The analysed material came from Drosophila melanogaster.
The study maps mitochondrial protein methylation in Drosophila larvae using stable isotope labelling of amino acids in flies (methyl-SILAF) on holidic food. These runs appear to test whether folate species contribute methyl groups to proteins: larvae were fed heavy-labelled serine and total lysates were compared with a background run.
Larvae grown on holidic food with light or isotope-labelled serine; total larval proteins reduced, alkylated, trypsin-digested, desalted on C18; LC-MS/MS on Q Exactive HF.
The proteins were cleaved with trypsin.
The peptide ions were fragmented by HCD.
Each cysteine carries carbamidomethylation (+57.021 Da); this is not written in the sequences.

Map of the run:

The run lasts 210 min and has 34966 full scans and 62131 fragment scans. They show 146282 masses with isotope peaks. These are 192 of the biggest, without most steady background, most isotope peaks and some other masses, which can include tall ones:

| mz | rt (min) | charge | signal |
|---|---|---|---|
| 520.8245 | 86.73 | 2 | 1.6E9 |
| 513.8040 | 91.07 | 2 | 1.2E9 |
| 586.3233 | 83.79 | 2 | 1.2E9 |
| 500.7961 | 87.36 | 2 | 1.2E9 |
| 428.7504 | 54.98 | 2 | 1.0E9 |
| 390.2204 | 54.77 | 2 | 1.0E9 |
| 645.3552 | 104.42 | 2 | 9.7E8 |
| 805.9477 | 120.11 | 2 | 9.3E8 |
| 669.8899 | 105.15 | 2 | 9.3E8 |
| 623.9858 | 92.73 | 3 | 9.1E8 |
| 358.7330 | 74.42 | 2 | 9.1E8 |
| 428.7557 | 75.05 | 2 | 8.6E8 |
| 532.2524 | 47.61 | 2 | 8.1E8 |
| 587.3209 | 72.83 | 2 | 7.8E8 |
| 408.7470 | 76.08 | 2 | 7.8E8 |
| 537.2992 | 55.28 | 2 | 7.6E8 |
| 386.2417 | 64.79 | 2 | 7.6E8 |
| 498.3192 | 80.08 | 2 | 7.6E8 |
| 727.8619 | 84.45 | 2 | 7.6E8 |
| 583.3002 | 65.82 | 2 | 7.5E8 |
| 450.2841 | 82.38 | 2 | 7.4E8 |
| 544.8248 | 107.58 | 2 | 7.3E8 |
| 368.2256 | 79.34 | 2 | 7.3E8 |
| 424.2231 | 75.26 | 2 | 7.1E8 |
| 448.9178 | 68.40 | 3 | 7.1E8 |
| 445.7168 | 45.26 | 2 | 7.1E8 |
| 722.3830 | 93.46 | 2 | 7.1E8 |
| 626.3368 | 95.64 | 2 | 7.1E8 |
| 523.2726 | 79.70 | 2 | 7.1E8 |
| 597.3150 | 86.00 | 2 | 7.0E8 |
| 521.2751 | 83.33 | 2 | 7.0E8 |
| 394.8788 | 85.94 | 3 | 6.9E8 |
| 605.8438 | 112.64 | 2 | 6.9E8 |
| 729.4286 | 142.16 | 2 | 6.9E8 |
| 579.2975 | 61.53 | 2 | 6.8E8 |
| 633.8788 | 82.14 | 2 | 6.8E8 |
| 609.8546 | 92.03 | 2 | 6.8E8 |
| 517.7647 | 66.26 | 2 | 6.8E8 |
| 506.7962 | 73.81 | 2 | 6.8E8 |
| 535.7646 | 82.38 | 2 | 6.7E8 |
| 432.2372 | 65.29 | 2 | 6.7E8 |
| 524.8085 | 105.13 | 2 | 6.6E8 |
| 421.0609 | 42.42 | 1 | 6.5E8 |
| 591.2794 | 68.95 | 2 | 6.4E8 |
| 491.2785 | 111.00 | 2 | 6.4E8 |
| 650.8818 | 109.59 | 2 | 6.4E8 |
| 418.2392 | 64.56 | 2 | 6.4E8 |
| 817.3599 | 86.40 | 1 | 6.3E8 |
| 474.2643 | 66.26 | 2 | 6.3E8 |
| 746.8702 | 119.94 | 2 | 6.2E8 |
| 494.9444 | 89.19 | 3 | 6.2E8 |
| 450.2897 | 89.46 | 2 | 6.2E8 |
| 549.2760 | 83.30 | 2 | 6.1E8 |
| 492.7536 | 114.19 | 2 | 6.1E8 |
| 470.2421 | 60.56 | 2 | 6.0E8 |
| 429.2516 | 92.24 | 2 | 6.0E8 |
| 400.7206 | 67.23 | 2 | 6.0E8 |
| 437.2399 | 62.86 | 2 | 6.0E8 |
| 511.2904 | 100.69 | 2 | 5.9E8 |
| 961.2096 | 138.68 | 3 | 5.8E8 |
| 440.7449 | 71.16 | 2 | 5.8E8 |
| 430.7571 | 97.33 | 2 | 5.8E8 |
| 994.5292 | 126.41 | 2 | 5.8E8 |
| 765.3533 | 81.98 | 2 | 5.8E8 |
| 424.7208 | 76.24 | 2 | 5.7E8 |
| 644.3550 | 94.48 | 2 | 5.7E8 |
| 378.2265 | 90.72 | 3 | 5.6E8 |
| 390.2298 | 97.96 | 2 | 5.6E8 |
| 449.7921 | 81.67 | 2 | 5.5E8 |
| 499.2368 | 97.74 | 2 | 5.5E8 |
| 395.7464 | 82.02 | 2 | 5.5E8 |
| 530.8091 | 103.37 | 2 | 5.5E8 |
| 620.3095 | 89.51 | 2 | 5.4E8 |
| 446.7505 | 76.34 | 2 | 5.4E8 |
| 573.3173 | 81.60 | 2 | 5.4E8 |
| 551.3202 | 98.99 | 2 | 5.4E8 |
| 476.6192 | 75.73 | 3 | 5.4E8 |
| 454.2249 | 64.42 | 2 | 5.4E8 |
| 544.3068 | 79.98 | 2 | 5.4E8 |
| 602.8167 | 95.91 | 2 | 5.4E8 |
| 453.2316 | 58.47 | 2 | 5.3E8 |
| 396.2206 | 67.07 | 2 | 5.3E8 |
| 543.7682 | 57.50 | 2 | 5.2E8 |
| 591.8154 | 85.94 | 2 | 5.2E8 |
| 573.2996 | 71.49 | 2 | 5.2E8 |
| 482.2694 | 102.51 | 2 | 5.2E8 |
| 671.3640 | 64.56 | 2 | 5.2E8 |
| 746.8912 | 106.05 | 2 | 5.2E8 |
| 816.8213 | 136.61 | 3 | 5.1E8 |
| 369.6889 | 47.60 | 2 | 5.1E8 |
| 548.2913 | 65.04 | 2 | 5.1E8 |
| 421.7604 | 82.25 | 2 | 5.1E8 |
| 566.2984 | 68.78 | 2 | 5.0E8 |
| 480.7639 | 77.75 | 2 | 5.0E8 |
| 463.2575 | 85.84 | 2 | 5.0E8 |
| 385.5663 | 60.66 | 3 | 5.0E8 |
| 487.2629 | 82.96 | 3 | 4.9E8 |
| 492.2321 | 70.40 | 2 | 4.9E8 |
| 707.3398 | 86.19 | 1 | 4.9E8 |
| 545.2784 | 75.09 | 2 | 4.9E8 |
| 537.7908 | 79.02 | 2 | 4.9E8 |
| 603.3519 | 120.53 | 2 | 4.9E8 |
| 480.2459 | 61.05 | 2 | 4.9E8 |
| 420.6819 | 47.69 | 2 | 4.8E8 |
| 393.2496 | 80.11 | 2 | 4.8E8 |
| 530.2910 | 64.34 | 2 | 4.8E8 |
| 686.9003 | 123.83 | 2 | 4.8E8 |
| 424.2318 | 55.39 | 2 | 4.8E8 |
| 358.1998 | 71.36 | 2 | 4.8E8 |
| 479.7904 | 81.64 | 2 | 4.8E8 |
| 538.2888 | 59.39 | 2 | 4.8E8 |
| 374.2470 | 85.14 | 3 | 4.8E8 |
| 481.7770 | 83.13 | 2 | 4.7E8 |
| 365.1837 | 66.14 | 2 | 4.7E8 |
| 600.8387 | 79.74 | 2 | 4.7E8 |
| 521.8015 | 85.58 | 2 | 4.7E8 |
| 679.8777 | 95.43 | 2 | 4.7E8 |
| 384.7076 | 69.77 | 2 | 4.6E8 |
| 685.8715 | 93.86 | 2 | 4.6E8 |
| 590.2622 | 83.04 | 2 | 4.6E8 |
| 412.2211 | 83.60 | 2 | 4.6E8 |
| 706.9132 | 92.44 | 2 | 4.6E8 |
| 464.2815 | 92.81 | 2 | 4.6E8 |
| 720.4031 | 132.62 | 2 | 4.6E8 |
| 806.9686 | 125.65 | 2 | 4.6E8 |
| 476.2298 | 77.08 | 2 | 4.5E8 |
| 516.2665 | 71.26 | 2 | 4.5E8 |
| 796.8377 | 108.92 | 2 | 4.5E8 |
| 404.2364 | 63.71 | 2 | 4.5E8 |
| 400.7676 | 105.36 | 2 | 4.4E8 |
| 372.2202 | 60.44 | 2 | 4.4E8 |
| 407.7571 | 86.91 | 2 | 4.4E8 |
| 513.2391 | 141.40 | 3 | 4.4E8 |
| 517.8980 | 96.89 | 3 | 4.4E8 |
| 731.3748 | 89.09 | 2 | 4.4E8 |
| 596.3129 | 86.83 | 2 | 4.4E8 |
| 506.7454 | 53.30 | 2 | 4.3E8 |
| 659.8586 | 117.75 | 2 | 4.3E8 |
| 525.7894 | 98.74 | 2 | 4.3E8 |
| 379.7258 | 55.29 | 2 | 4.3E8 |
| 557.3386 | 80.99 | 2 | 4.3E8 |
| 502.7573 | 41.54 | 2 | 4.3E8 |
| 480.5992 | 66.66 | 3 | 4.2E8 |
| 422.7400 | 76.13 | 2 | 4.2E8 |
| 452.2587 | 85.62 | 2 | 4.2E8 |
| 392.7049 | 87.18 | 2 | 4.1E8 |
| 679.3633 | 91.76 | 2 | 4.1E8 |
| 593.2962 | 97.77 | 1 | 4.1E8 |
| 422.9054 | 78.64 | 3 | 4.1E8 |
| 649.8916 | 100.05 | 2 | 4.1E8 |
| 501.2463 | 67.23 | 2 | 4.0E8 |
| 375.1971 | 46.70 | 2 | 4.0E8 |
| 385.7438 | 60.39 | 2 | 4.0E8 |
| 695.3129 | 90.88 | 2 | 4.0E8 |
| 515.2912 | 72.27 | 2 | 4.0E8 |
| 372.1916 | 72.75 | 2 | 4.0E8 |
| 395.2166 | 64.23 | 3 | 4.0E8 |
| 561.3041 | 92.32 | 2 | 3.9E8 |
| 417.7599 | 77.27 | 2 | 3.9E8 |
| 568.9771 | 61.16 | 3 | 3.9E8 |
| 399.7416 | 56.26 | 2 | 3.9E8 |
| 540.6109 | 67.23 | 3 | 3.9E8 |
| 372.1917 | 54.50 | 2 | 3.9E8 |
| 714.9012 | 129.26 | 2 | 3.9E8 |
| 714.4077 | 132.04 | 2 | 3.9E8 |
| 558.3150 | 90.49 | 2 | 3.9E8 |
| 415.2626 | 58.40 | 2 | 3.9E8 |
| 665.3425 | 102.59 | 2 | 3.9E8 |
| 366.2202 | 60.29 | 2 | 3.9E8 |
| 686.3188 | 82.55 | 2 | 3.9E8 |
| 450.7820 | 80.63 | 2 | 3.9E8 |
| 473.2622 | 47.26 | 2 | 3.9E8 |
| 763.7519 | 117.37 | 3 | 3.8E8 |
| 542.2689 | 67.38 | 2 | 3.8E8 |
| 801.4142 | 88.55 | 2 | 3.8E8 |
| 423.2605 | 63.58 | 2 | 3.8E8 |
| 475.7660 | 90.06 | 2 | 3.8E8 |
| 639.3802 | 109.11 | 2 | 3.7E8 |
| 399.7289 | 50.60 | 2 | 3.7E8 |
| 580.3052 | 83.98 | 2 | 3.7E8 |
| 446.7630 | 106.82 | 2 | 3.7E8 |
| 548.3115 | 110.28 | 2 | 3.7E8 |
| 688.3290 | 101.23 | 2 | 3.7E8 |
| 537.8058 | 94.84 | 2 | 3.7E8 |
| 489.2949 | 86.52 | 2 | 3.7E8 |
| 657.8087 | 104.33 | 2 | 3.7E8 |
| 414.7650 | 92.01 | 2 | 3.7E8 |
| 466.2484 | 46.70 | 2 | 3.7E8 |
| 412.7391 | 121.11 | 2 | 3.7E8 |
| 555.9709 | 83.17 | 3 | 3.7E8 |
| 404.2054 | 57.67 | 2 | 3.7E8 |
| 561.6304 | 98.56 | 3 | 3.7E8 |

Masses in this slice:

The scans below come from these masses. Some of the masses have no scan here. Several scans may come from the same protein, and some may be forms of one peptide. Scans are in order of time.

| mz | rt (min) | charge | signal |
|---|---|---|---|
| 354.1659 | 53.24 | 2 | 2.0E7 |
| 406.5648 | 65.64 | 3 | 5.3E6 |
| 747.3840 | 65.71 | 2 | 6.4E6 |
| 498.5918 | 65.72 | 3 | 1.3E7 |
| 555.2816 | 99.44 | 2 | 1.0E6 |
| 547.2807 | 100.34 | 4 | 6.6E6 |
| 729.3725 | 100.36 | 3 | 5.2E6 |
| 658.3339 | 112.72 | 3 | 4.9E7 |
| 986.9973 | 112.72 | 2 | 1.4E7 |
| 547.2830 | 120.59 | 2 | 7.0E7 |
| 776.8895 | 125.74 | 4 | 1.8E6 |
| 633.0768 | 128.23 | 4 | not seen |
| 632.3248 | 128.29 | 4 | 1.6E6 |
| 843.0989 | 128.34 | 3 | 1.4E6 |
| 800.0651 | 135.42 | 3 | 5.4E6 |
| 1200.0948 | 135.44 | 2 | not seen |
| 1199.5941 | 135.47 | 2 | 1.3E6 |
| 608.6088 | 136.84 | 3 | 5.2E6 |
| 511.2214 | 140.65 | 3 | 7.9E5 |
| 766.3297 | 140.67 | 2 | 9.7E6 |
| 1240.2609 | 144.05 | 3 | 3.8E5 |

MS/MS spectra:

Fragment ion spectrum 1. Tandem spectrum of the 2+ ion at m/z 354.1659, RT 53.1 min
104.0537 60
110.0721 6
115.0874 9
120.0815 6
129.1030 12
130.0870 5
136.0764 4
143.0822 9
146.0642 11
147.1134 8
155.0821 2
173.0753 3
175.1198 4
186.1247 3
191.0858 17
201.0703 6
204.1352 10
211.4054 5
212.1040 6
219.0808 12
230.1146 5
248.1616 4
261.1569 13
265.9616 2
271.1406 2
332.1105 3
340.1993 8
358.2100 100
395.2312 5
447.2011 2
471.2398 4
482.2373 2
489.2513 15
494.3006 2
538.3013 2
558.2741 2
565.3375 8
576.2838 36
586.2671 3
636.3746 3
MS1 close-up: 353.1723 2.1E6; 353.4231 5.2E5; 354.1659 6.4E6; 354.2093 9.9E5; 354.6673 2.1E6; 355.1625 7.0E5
Putative peptide: MSMPGGK
Certainty: almost certain
Source protein: Probable cytochrome P450 12a4, mitochondrial (Cyp12a4, Q9VE00)
Identified fragments: immonium M = 104.0537, y1-H2O+ = 129.1030, y1-NH3+ = 130.0870, y1+ = 147.1134, PG internal = 155.0821, y2-H2O+ = 186.1247, a2+ = 191.0858, b2-H2O+ = 201.0703, y2+ = 204.1352, PGG internal = 212.1040, b2+ = 219.0808, y3+ = 261.1569, b3-H2O+ = 332.1105, y4-H2O+ = 340.1993, y4+ = 358.2100, y5+ = 489.2513, y6-H2O+ = 558.2741, y6+ = 576.2838

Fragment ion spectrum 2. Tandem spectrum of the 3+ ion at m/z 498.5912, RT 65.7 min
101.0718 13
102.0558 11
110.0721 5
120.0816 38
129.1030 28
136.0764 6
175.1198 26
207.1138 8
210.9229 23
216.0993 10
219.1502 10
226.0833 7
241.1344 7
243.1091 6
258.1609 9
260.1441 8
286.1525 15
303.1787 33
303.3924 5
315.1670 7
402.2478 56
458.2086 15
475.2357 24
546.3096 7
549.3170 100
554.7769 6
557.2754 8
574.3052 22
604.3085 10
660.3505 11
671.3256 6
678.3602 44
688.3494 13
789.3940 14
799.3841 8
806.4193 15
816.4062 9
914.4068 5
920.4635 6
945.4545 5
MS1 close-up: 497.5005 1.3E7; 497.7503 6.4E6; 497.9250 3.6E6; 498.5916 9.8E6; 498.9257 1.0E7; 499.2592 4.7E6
Putative peptide: KMSQVNQEFVQR
Certainty: almost certain
Source protein: Probable cytochrome P450 12a4, mitochondrial (Cyp12a4, Q9VE00)
Identified fragments: immonium Q = 101.0718, immonium E = 102.0558, immonium F = 120.0816, y1+ = 175.1198, SQ internal = 216.0993, NQ internal = 243.1091, b2+ = 260.1441, y2-NH3+ = 286.1525, y2+ = 303.1787, SQV internal = 315.1670, y3+ = 402.2478, b4-NH3+ = 458.2086, b4+ = 475.2357, a5+ = 546.3096, y4+ = 549.3170, b5-NH3+ = 557.2754, b5+ = 574.3052, y5-H2O+ = 660.3505, b6-NH3+ = 671.3256, y5+ = 678.3602, b6+ = 688.3494, y6-NH3+ = 789.3940, b7-NH3+ = 799.3841, y6+ = 806.4193, b7+ = 816.4062, y7+ = 920.4635, b8+ = 945.4545

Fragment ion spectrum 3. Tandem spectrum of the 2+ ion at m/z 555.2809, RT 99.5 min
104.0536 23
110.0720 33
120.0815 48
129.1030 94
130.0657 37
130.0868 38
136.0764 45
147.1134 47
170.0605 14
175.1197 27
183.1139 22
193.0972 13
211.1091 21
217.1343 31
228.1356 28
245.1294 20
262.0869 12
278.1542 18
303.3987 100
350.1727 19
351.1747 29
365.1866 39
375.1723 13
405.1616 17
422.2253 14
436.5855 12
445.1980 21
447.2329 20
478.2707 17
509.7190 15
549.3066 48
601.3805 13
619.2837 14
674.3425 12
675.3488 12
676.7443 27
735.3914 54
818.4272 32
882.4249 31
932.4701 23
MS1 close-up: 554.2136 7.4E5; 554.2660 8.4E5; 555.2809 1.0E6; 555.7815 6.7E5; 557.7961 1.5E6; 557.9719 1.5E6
Putative peptide: LNM(ox)WALSMK
Certainty: almost certain
Source protein: Probable cytochrome P450 12a4, mitochondrial (Cyp12a4, Q9VE00)
Identified fragments: immonium M = 104.0536, y1-H2O+ = 129.1030, y1-NH3+ = 130.0868, y1+ = 147.1134, b2-NH3+ = 211.1091, b2+ = 228.1356, y2+ = 278.1542, y3+ = 365.1866, b3+ = 375.1723, M(ox)WA internal = 405.1616, y4+ = 478.2707, y5+ = 549.3066, y6+ = 735.3914, y7-CH4SO+ = 818.4272, y7+ = 882.4249, y8-CH4SO+ = 932.4701

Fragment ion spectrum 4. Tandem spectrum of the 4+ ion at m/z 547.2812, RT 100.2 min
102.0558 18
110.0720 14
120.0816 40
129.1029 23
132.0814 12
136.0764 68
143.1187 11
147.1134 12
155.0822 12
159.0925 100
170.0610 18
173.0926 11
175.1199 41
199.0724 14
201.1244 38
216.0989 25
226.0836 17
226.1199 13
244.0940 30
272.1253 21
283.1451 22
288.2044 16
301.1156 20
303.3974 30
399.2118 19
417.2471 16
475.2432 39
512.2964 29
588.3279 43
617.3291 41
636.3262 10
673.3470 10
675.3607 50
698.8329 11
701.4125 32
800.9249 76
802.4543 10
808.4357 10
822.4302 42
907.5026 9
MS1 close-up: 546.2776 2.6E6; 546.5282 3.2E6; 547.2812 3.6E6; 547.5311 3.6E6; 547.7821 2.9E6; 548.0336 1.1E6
Putative peptide: NEGVWPNRPGNYTLLYHR
Certainty: almost certain
Source protein: Probable cytochrome P450 12a4, mitochondrial (Cyp12a4, Q9VE00)
Identified fragments: immonium E = 102.0558, immonium H = 110.0720, immonium Y = 136.0764, PG internal = 155.0822, immonium W = 159.0925, y1+ = 175.1199, a2+ = 216.0989, b2-H2O+ = 226.0836, b2+ = 244.0940, b3+ = 301.1156, y3+ = 475.2432, y4+ = 588.3279, y10++ = 617.3291, PNRPGN internal = 636.3262, y5+ = 701.4125, y13++ = 800.9249, y6+ = 802.4543

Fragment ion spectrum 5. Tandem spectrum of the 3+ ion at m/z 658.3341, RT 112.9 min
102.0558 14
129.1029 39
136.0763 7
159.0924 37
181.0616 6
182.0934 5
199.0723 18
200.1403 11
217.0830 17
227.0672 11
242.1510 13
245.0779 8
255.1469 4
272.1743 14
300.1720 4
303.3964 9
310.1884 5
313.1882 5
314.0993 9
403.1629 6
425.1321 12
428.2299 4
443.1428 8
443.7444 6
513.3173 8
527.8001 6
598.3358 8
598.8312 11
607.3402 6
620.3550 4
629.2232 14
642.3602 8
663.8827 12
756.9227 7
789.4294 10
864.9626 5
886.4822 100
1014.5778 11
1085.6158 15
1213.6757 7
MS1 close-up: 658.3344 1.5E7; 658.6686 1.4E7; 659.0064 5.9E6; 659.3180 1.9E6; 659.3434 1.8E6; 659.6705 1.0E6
Putative peptide: EDSEWLQAKPFEQIPR
Certainty: almost certain
Source protein: Probable cytochrome P450 12a4, mitochondrial (Cyp12a4, Q9VE00)
Identified fragments: a1+ = 102.0558, immonium W = 159.0924, AK internal = 200.1403, a2+ = 217.0830, b2-H2O+ = 227.0672, LQ internal = 242.1510, b2+ = 245.0779, y2-NH3+ = 255.1469, y2+ = 272.1743, WL internal = 300.1720, LQA internal = 313.1882, b3-H2O+ = 314.0993, SEW internal = 403.1629, WLQ internal = 428.2299, b4-H2O+ = 443.1428, y7++ = 443.7444, y4+ = 513.3173, y10-H2O++ = 598.3358, y10-NH3++ = 598.8312, y10++ = 607.3402, b5-H2O+ = 629.2232, y5+ = 642.3602, y11++ = 663.8827, y12++ = 756.9227, y6+ = 789.4294, y14++ = 864.9626, y7+ = 886.4822, y8+ = 1014.5778, y9+ = 1085.6158, y10+ = 1213.6757

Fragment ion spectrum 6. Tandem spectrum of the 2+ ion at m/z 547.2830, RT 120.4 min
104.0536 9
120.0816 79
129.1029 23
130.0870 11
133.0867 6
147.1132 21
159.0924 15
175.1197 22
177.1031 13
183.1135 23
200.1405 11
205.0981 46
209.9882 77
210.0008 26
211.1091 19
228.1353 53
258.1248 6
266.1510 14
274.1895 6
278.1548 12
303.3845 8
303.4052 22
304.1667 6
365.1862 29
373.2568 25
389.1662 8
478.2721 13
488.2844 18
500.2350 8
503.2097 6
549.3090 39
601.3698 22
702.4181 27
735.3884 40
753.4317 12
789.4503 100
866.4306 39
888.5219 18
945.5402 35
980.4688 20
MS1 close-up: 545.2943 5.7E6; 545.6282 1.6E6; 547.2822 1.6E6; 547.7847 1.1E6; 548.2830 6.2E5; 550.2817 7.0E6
Compared with scan 3, this peptide measures about 16.00 Da lighter. Shared peaks include that scan's b2+, y1+, y2+, y3+, y4+, y5+ and y6+. Shifted by that mass: scan 3's y7+ to 866.4306.
Putative peptide: LNMWALSMK
Certainty: almost certain
Source protein: Probable cytochrome P450 12a4, mitochondrial (Cyp12a4, Q9VE00)
Identified fragments: immonium M = 104.0536, y1-H2O+ = 129.1029, y1-NH3+ = 130.0870, y1+ = 147.1132, immonium W = 159.0924, a2+ = 200.1405, b2-NH3+ = 211.1091, b2+ = 228.1353, y5-H2O++ = 266.1510, y2+ = 278.1548, y3+ = 365.1862, MWA internal = 389.1662, y4+ = 478.2721, NMWA internal = 503.2097, y5+ = 549.3090, y6+ = 735.3884, y7+ = 866.4306, y8+ = 980.4688

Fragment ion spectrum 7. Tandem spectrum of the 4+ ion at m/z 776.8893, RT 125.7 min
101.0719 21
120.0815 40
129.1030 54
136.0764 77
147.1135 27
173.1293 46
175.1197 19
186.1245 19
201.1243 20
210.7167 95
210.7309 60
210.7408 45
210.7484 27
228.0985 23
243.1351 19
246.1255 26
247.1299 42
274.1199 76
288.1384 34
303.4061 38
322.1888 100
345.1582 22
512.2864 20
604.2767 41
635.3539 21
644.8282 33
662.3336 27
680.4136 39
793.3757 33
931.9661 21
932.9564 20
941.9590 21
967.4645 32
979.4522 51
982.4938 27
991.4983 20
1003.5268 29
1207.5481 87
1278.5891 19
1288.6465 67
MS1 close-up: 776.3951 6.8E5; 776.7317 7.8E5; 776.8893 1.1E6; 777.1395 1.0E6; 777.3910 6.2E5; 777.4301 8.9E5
Putative peptide: EEYRKDFYQGVMGVIPTQGKPWGDFR isolated at M+1
Certainty: about even
Source protein: Probable cytochrome P450 12a4, mitochondrial (Cyp12a4, Q9VE00), if the peptide is right
Identified fragments: immonium Q = 101.0719, immonium F = 120.0815, immonium Y = 136.0764, y1+ = 175.1197, GVM internal = 288.1384, y2+ = 322.1888, GVMG internal = 345.1582, PTQGK internal = 512.2864, y11++ = 644.8282, y11+ = 1288.6465

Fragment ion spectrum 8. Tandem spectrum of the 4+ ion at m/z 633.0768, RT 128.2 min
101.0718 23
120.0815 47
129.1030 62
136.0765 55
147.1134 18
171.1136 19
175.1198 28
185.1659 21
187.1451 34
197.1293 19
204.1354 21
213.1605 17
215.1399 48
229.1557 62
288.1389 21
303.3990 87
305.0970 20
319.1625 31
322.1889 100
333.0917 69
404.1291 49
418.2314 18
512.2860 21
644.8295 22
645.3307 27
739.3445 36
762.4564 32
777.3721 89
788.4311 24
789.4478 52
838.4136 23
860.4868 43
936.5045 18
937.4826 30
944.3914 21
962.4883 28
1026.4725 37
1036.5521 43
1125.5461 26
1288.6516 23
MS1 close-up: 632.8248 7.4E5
Putative peptide: KDFYQGVMGVIPTQGKPWGDFR isolated at M+3
Certainty: highly likely
Source protein: Probable cytochrome P450 12a4, mitochondrial (Cyp12a4, Q9VE00)
Identified fragments: immonium Q = 101.0718, immonium F = 120.0815, immonium Y = 136.0765, y1+ = 175.1198, GVM internal = 288.1389, y2+ = 322.1889, PTQGK internal = 512.2860, y11++ = 644.8295, y11++ 13C = 645.3307, b6+ = 739.3445, y6+ = 777.3721, b7+ = 838.4136, y8+ = 962.4883, b9+ = 1026.4725, b10+ = 1125.5461, y11+ = 1288.6516

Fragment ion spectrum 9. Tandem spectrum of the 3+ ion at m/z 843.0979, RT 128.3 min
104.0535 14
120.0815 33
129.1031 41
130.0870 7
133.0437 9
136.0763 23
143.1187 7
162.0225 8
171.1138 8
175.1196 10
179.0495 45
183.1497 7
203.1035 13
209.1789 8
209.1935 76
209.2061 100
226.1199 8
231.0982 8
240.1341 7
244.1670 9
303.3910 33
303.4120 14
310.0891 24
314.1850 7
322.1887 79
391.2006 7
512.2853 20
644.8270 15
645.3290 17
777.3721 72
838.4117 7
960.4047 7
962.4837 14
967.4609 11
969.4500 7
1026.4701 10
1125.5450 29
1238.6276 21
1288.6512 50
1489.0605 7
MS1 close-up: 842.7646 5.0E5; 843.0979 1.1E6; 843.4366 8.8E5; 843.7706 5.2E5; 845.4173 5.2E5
Putative peptide: KDFYQGVMGVIPTQGKPWGDFR isolated at M+1
Certainty: highly likely
Source protein: Probable cytochrome P450 12a4, mitochondrial (Cyp12a4, Q9VE00)
Identified fragments: immonium M = 104.0535, immonium F = 120.0815, immonium Y = 136.0763, y1+ = 175.1196, b2-H2O+ = 226.1199, QGK internal = 314.1850, y2+ = 322.1887, b3+ = 391.2006, PTQGK internal = 512.2853, y11++ = 644.8270, y11++ 13C = 645.3290, y6+ = 777.3721, b7+ = 838.4117, y8+ = 962.4837, b8+ = 969.4500, b9+ = 1026.4701, b10+ = 1125.5450, b11+ = 1238.6276, y11+ = 1288.6512

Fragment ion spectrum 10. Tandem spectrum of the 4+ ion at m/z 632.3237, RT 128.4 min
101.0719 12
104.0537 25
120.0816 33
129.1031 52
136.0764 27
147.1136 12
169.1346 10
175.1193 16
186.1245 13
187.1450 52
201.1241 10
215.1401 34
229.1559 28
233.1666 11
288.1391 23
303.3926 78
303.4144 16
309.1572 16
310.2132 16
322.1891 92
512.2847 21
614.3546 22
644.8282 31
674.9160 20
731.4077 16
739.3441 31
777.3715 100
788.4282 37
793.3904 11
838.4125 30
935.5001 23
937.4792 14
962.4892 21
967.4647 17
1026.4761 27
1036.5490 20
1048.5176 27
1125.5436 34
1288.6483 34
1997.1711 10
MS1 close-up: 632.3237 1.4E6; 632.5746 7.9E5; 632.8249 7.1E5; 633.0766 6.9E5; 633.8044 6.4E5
Putative peptide: KDFYQGVMGVIPTQGKPWGDFR
Certainty: highly likely
Source protein: Probable cytochrome P450 12a4, mitochondrial (Cyp12a4, Q9VE00)
Identified fragments: immonium Q = 101.0719, immonium M = 104.0537, immonium F = 120.0816, immonium Y = 136.0764, y1+ = 175.1193, GK internal = 186.1245, GVM internal = 288.1391, VIP internal = 310.2132, y2+ = 322.1891, PTQGK internal = 512.2847, y11++ = 644.8282, b6+ = 739.3441, y6+ = 777.3715, b7+ = 838.4125, y8+ = 962.4892, b9+ = 1026.4761, b10+ = 1125.5436, y11+ = 1288.6483

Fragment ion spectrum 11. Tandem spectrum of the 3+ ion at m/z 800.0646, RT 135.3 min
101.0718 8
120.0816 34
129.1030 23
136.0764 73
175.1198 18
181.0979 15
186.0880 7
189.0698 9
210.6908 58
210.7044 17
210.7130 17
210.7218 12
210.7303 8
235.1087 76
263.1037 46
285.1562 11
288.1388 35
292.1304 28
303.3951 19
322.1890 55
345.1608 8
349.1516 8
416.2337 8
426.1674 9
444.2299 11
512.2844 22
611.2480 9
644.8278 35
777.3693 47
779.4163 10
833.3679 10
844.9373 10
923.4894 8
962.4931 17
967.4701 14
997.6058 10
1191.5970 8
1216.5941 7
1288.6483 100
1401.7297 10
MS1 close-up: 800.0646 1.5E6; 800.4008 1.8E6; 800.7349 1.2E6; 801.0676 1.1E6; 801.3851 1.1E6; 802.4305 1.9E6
Relative to scan 10, the neutral mass is about 128.09 Da lighter. Recurring here: that scan's y1+, y2+, y6+, y8+, y11+ and y11++. Moved by the same mass: that scan's b6+ to 611.2480 (b5+ here).
Putative peptide: DFYQGVMGVIPTQGKPWGDFR
Certainty: almost certain
Source protein: Probable cytochrome P450 12a4, mitochondrial (Cyp12a4, Q9VE00)
Identified fragments: immonium Q = 101.0718, immonium F = 120.0816, immonium Y = 136.0764, y1+ = 175.1198, QG internal = 186.0880, MG internal = 189.0698, a2+ = 235.1087, b2+ = 263.1037, QGV internal = 285.1562, GVM internal = 288.1388, YQ internal = 292.1304, y2+ = 322.1890, GVMG internal = 345.1608, YQG internal = 349.1516, b3+ = 426.1674, y7-H2O++ = 444.2299, PTQGK internal = 512.2844, b5+ = 611.2480, y11++ = 644.8278, y6+ = 777.3693, y14++ = 779.4163, y15++ = 844.9373, y8+ = 962.4931, y10+ = 1191.5970, y11+ = 1288.6483, y12+ = 1401.7297

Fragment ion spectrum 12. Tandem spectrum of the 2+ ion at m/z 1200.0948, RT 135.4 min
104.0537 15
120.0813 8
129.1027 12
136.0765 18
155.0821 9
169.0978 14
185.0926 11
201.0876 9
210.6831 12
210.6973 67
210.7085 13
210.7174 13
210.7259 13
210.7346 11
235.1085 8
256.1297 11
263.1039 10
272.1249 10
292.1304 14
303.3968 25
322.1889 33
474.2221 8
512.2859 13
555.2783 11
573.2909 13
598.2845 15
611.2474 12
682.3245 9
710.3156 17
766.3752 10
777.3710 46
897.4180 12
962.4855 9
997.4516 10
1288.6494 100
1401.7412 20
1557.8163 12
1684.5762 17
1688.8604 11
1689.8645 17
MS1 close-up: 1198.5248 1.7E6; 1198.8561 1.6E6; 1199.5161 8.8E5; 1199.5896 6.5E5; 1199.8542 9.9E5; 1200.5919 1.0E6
Putative peptide: DFYQGVMGVIPTQGKPWGDFR isolated at M+1
Certainty: highly likely
Source protein: Probable cytochrome P450 12a4, mitochondrial (Cyp12a4, Q9VE00)
Identified fragments: immonium M = 104.0537, immonium F = 120.0813, immonium Y = 136.0765, a2+ = 235.1085, b2+ = 263.1039, YQ internal = 292.1304, y2+ = 322.1889, PTQGK internal = 512.2859, b5+ = 611.2474, a6+ = 682.3245, b6+ = 710.3156, y6+ = 777.3710, y8+ = 962.4855, b9+ = 997.4516, y11+ = 1288.6494, y12+ = 1401.7412, y14+ = 1557.8163, y15+ = 1688.8604, y15+ 13C = 1689.8645

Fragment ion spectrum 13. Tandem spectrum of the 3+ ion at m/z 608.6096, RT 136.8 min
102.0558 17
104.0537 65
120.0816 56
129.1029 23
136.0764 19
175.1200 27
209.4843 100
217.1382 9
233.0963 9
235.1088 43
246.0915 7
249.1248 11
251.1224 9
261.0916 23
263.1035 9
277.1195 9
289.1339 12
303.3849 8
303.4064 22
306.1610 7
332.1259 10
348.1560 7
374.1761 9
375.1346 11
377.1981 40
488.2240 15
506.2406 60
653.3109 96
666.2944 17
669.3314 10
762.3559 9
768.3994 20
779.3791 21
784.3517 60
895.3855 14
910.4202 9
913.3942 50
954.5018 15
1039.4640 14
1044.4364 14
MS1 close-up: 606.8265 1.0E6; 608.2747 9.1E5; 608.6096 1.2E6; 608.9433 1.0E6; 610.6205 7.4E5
Putative peptide: YKNMELMEMFEAMR isolated at M+1
Certainty: almost certain
Source protein: Probable cytochrome P450 12a4, mitochondrial (Cyp12a4, Q9VE00)
Identified fragments: immonium E = 102.0558, immonium M = 104.0537, immonium F = 120.0816, immonium Y = 136.0764, y1+ = 175.1200, ME-CO internal = 233.0963, NM internal = 246.0915, FE-CO internal = 249.1248, ME internal = 261.0916, FE internal = 277.1195, y2-NH3+ = 289.1339, y2+ = 306.1610, FEA internal = 348.1560, MEL internal = 374.1761, NME internal = 375.1346, y3+ = 377.1981, y4+ = 506.2406, y5+ = 653.3109, b5+ = 666.2944, b6-NH3+ = 762.3559, b6+ = 779.3791, y6+ = 784.3517, y7-H2O+ = 895.3855, b7+ = 910.4202, y7+ = 913.3942, b8+ = 1039.4640, y8+ = 1044.4364

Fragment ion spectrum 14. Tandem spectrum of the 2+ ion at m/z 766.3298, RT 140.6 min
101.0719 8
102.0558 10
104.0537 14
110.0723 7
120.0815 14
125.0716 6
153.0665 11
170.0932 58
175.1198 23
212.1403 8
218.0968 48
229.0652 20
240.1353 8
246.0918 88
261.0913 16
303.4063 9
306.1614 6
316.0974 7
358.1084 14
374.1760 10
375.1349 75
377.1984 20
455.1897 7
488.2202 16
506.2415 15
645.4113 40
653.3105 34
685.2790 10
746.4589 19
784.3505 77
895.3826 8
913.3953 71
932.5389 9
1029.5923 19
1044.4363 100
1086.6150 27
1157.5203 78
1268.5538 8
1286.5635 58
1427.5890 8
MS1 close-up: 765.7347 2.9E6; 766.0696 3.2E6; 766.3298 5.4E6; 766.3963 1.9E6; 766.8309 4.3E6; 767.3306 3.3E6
Putative peptide: NMELMEMFEAMR
Certainty: almost certain
Source protein: Probable cytochrome P450 12a4, mitochondrial (Cyp12a4, Q9VE00)
Identified fragments: immonium E = 102.0558, immonium M = 104.0537, immonium F = 120.0815, y1+ = 175.1198, a2+ = 218.0968, b2-NH3+ = 229.0652, b2+ = 246.0918, ME internal = 261.0913, y2+ = 306.1614, b3-NH3+ = 358.1084, MEL internal = 374.1760, b3+ = 375.1349, y3+ = 377.1984, b4+ = 488.2202, y4+ = 506.2415, y5+ = 653.3105, y6+ = 784.3505, y7-H2O+ = 895.3826, y7+ = 913.3953, y8+ = 1044.4363, y9+ = 1157.5203, y10-H2O+ = 1268.5538, y10+ = 1286.5635

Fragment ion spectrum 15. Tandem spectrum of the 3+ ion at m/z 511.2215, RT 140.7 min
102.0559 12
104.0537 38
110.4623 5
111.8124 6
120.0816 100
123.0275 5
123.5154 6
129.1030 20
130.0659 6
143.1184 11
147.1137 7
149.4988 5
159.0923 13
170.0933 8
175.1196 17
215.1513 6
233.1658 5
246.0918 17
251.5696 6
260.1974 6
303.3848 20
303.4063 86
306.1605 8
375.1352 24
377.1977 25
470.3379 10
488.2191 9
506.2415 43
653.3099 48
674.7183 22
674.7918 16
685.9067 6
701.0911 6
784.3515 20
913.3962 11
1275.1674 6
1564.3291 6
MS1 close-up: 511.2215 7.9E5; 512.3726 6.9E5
The same neutral mass as scan 14, in a different charge state and at about the same time. Shared peaks include that scan's b4+, y1+, y2+, y3+, y4+, y5+, y6+ and y7+.
Putative peptide: NMELMEMFEAMR
Certainty: almost certain
Source protein: Probable cytochrome P450 12a4, mitochondrial (Cyp12a4, Q9VE00)
Identified fragments: immonium E = 102.0559, immonium M = 104.0537, immonium F = 120.0816, y1+ = 175.1196, b2+ = 246.0918, y2+ = 306.1605, b3+ = 375.1352, y3+ = 377.1977, b4+ = 488.2191, y4+ = 506.2415, y5+ = 653.3099, y6+ = 784.3515, y7+ = 913.3962

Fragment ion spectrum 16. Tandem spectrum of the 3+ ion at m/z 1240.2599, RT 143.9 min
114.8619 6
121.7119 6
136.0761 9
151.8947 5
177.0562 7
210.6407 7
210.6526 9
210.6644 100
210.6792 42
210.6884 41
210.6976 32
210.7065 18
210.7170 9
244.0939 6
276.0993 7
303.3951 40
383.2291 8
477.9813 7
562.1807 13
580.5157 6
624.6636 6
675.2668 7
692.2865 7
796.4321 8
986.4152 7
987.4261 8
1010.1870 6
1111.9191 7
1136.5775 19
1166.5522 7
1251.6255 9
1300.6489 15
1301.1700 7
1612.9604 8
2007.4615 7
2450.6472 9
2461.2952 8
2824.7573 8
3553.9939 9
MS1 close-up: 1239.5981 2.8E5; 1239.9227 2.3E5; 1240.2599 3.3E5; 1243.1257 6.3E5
Putative peptide: QDYGDIFFMPGIMGNPPFLSTHNPQDFEVVFR isolated at M+3
Certainty: about even
Runners-up: QDYGDIFFMPGIMGNPPFLSTHN(deam)PQDFEVVFR isolated at M+2 [less likely]
Source protein: Probable cytochrome P450 12a4, mitochondrial (Cyp12a4, Q9VE00), if the peptide is right
Identified fragments (first sequence): immonium Y = 136.0761, b2+ = 244.0939, b5-NH3+ = 562.1807, b6-NH3+ = 675.2668, b6+ = 692.2865, y6+ = 796.4321, b8+ = 986.4152, b8+ 13C = 987.4261, y9+ = 1136.5775, y20++ = 1166.5522, y22++ = 1251.6255

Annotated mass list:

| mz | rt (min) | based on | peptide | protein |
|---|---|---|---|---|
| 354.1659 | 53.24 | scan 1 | MSMPGGK | Cyp12a4 |
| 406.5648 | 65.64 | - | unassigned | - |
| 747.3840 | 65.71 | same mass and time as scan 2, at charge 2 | KMSQVNQEFVQR | Cyp12a4 |
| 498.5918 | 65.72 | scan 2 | KMSQVNQEFVQR | Cyp12a4 |
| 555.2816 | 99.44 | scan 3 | LNM(ox)WALSMK | Cyp12a4 |
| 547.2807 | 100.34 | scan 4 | NEGVWPNRPGNYTLLYHR | Cyp12a4 |
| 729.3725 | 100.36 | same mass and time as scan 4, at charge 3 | NEGVWPNRPGNYTLLYHR | Cyp12a4 |
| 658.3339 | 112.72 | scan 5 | EDSEWLQAKPFEQIPR | Cyp12a4 |
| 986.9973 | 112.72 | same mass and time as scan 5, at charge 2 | EDSEWLQAKPFEQIPR | Cyp12a4 |
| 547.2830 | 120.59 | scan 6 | LNMWALSMK | Cyp12a4 |
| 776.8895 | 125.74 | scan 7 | EEYRKDFYQGVMGVIPTQGKPWGDFR isolated at M+1 (uncertain) | Cyp12a4, if the peptide is right |
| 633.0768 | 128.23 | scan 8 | KDFYQGVMGVIPTQGKPWGDFR isolated at M+3 | Cyp12a4 |
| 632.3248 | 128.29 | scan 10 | KDFYQGVMGVIPTQGKPWGDFR | Cyp12a4 |
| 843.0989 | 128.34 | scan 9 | KDFYQGVMGVIPTQGKPWGDFR isolated at M+1 | Cyp12a4 |
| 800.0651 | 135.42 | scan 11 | DFYQGVMGVIPTQGKPWGDFR | Cyp12a4 |
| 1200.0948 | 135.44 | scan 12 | DFYQGVMGVIPTQGKPWGDFR isolated at M+1 | Cyp12a4 |
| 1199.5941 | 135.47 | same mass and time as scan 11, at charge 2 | DFYQGVMGVIPTQGKPWGDFR | Cyp12a4 |
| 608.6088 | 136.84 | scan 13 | YKNMELMEMFEAMR isolated at M+1 | Cyp12a4 |
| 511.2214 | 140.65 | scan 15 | NMELMEMFEAMR | Cyp12a4 |
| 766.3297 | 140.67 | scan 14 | NMELMEMFEAMR | Cyp12a4 |
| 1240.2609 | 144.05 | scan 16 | QDYGDIFFMPGIMGNPPFLSTHNPQDFEVVFR isolated at M+3 (uncertain) | Cyp12a4, if the peptide is right |

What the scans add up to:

- Scans 1, 2, 3, 4, 5, 6, 8, 9, 10, 11, 12, 13, 14 and 15: 9 peptides of Probable cytochrome P450 12a4, mitochondrial (Cyp12a4, Q9VE00). These scans cover residues 37-82, 115-132, 137-158 and 177-188 of its 536 residues. Scans 7 and 16 may belong here too.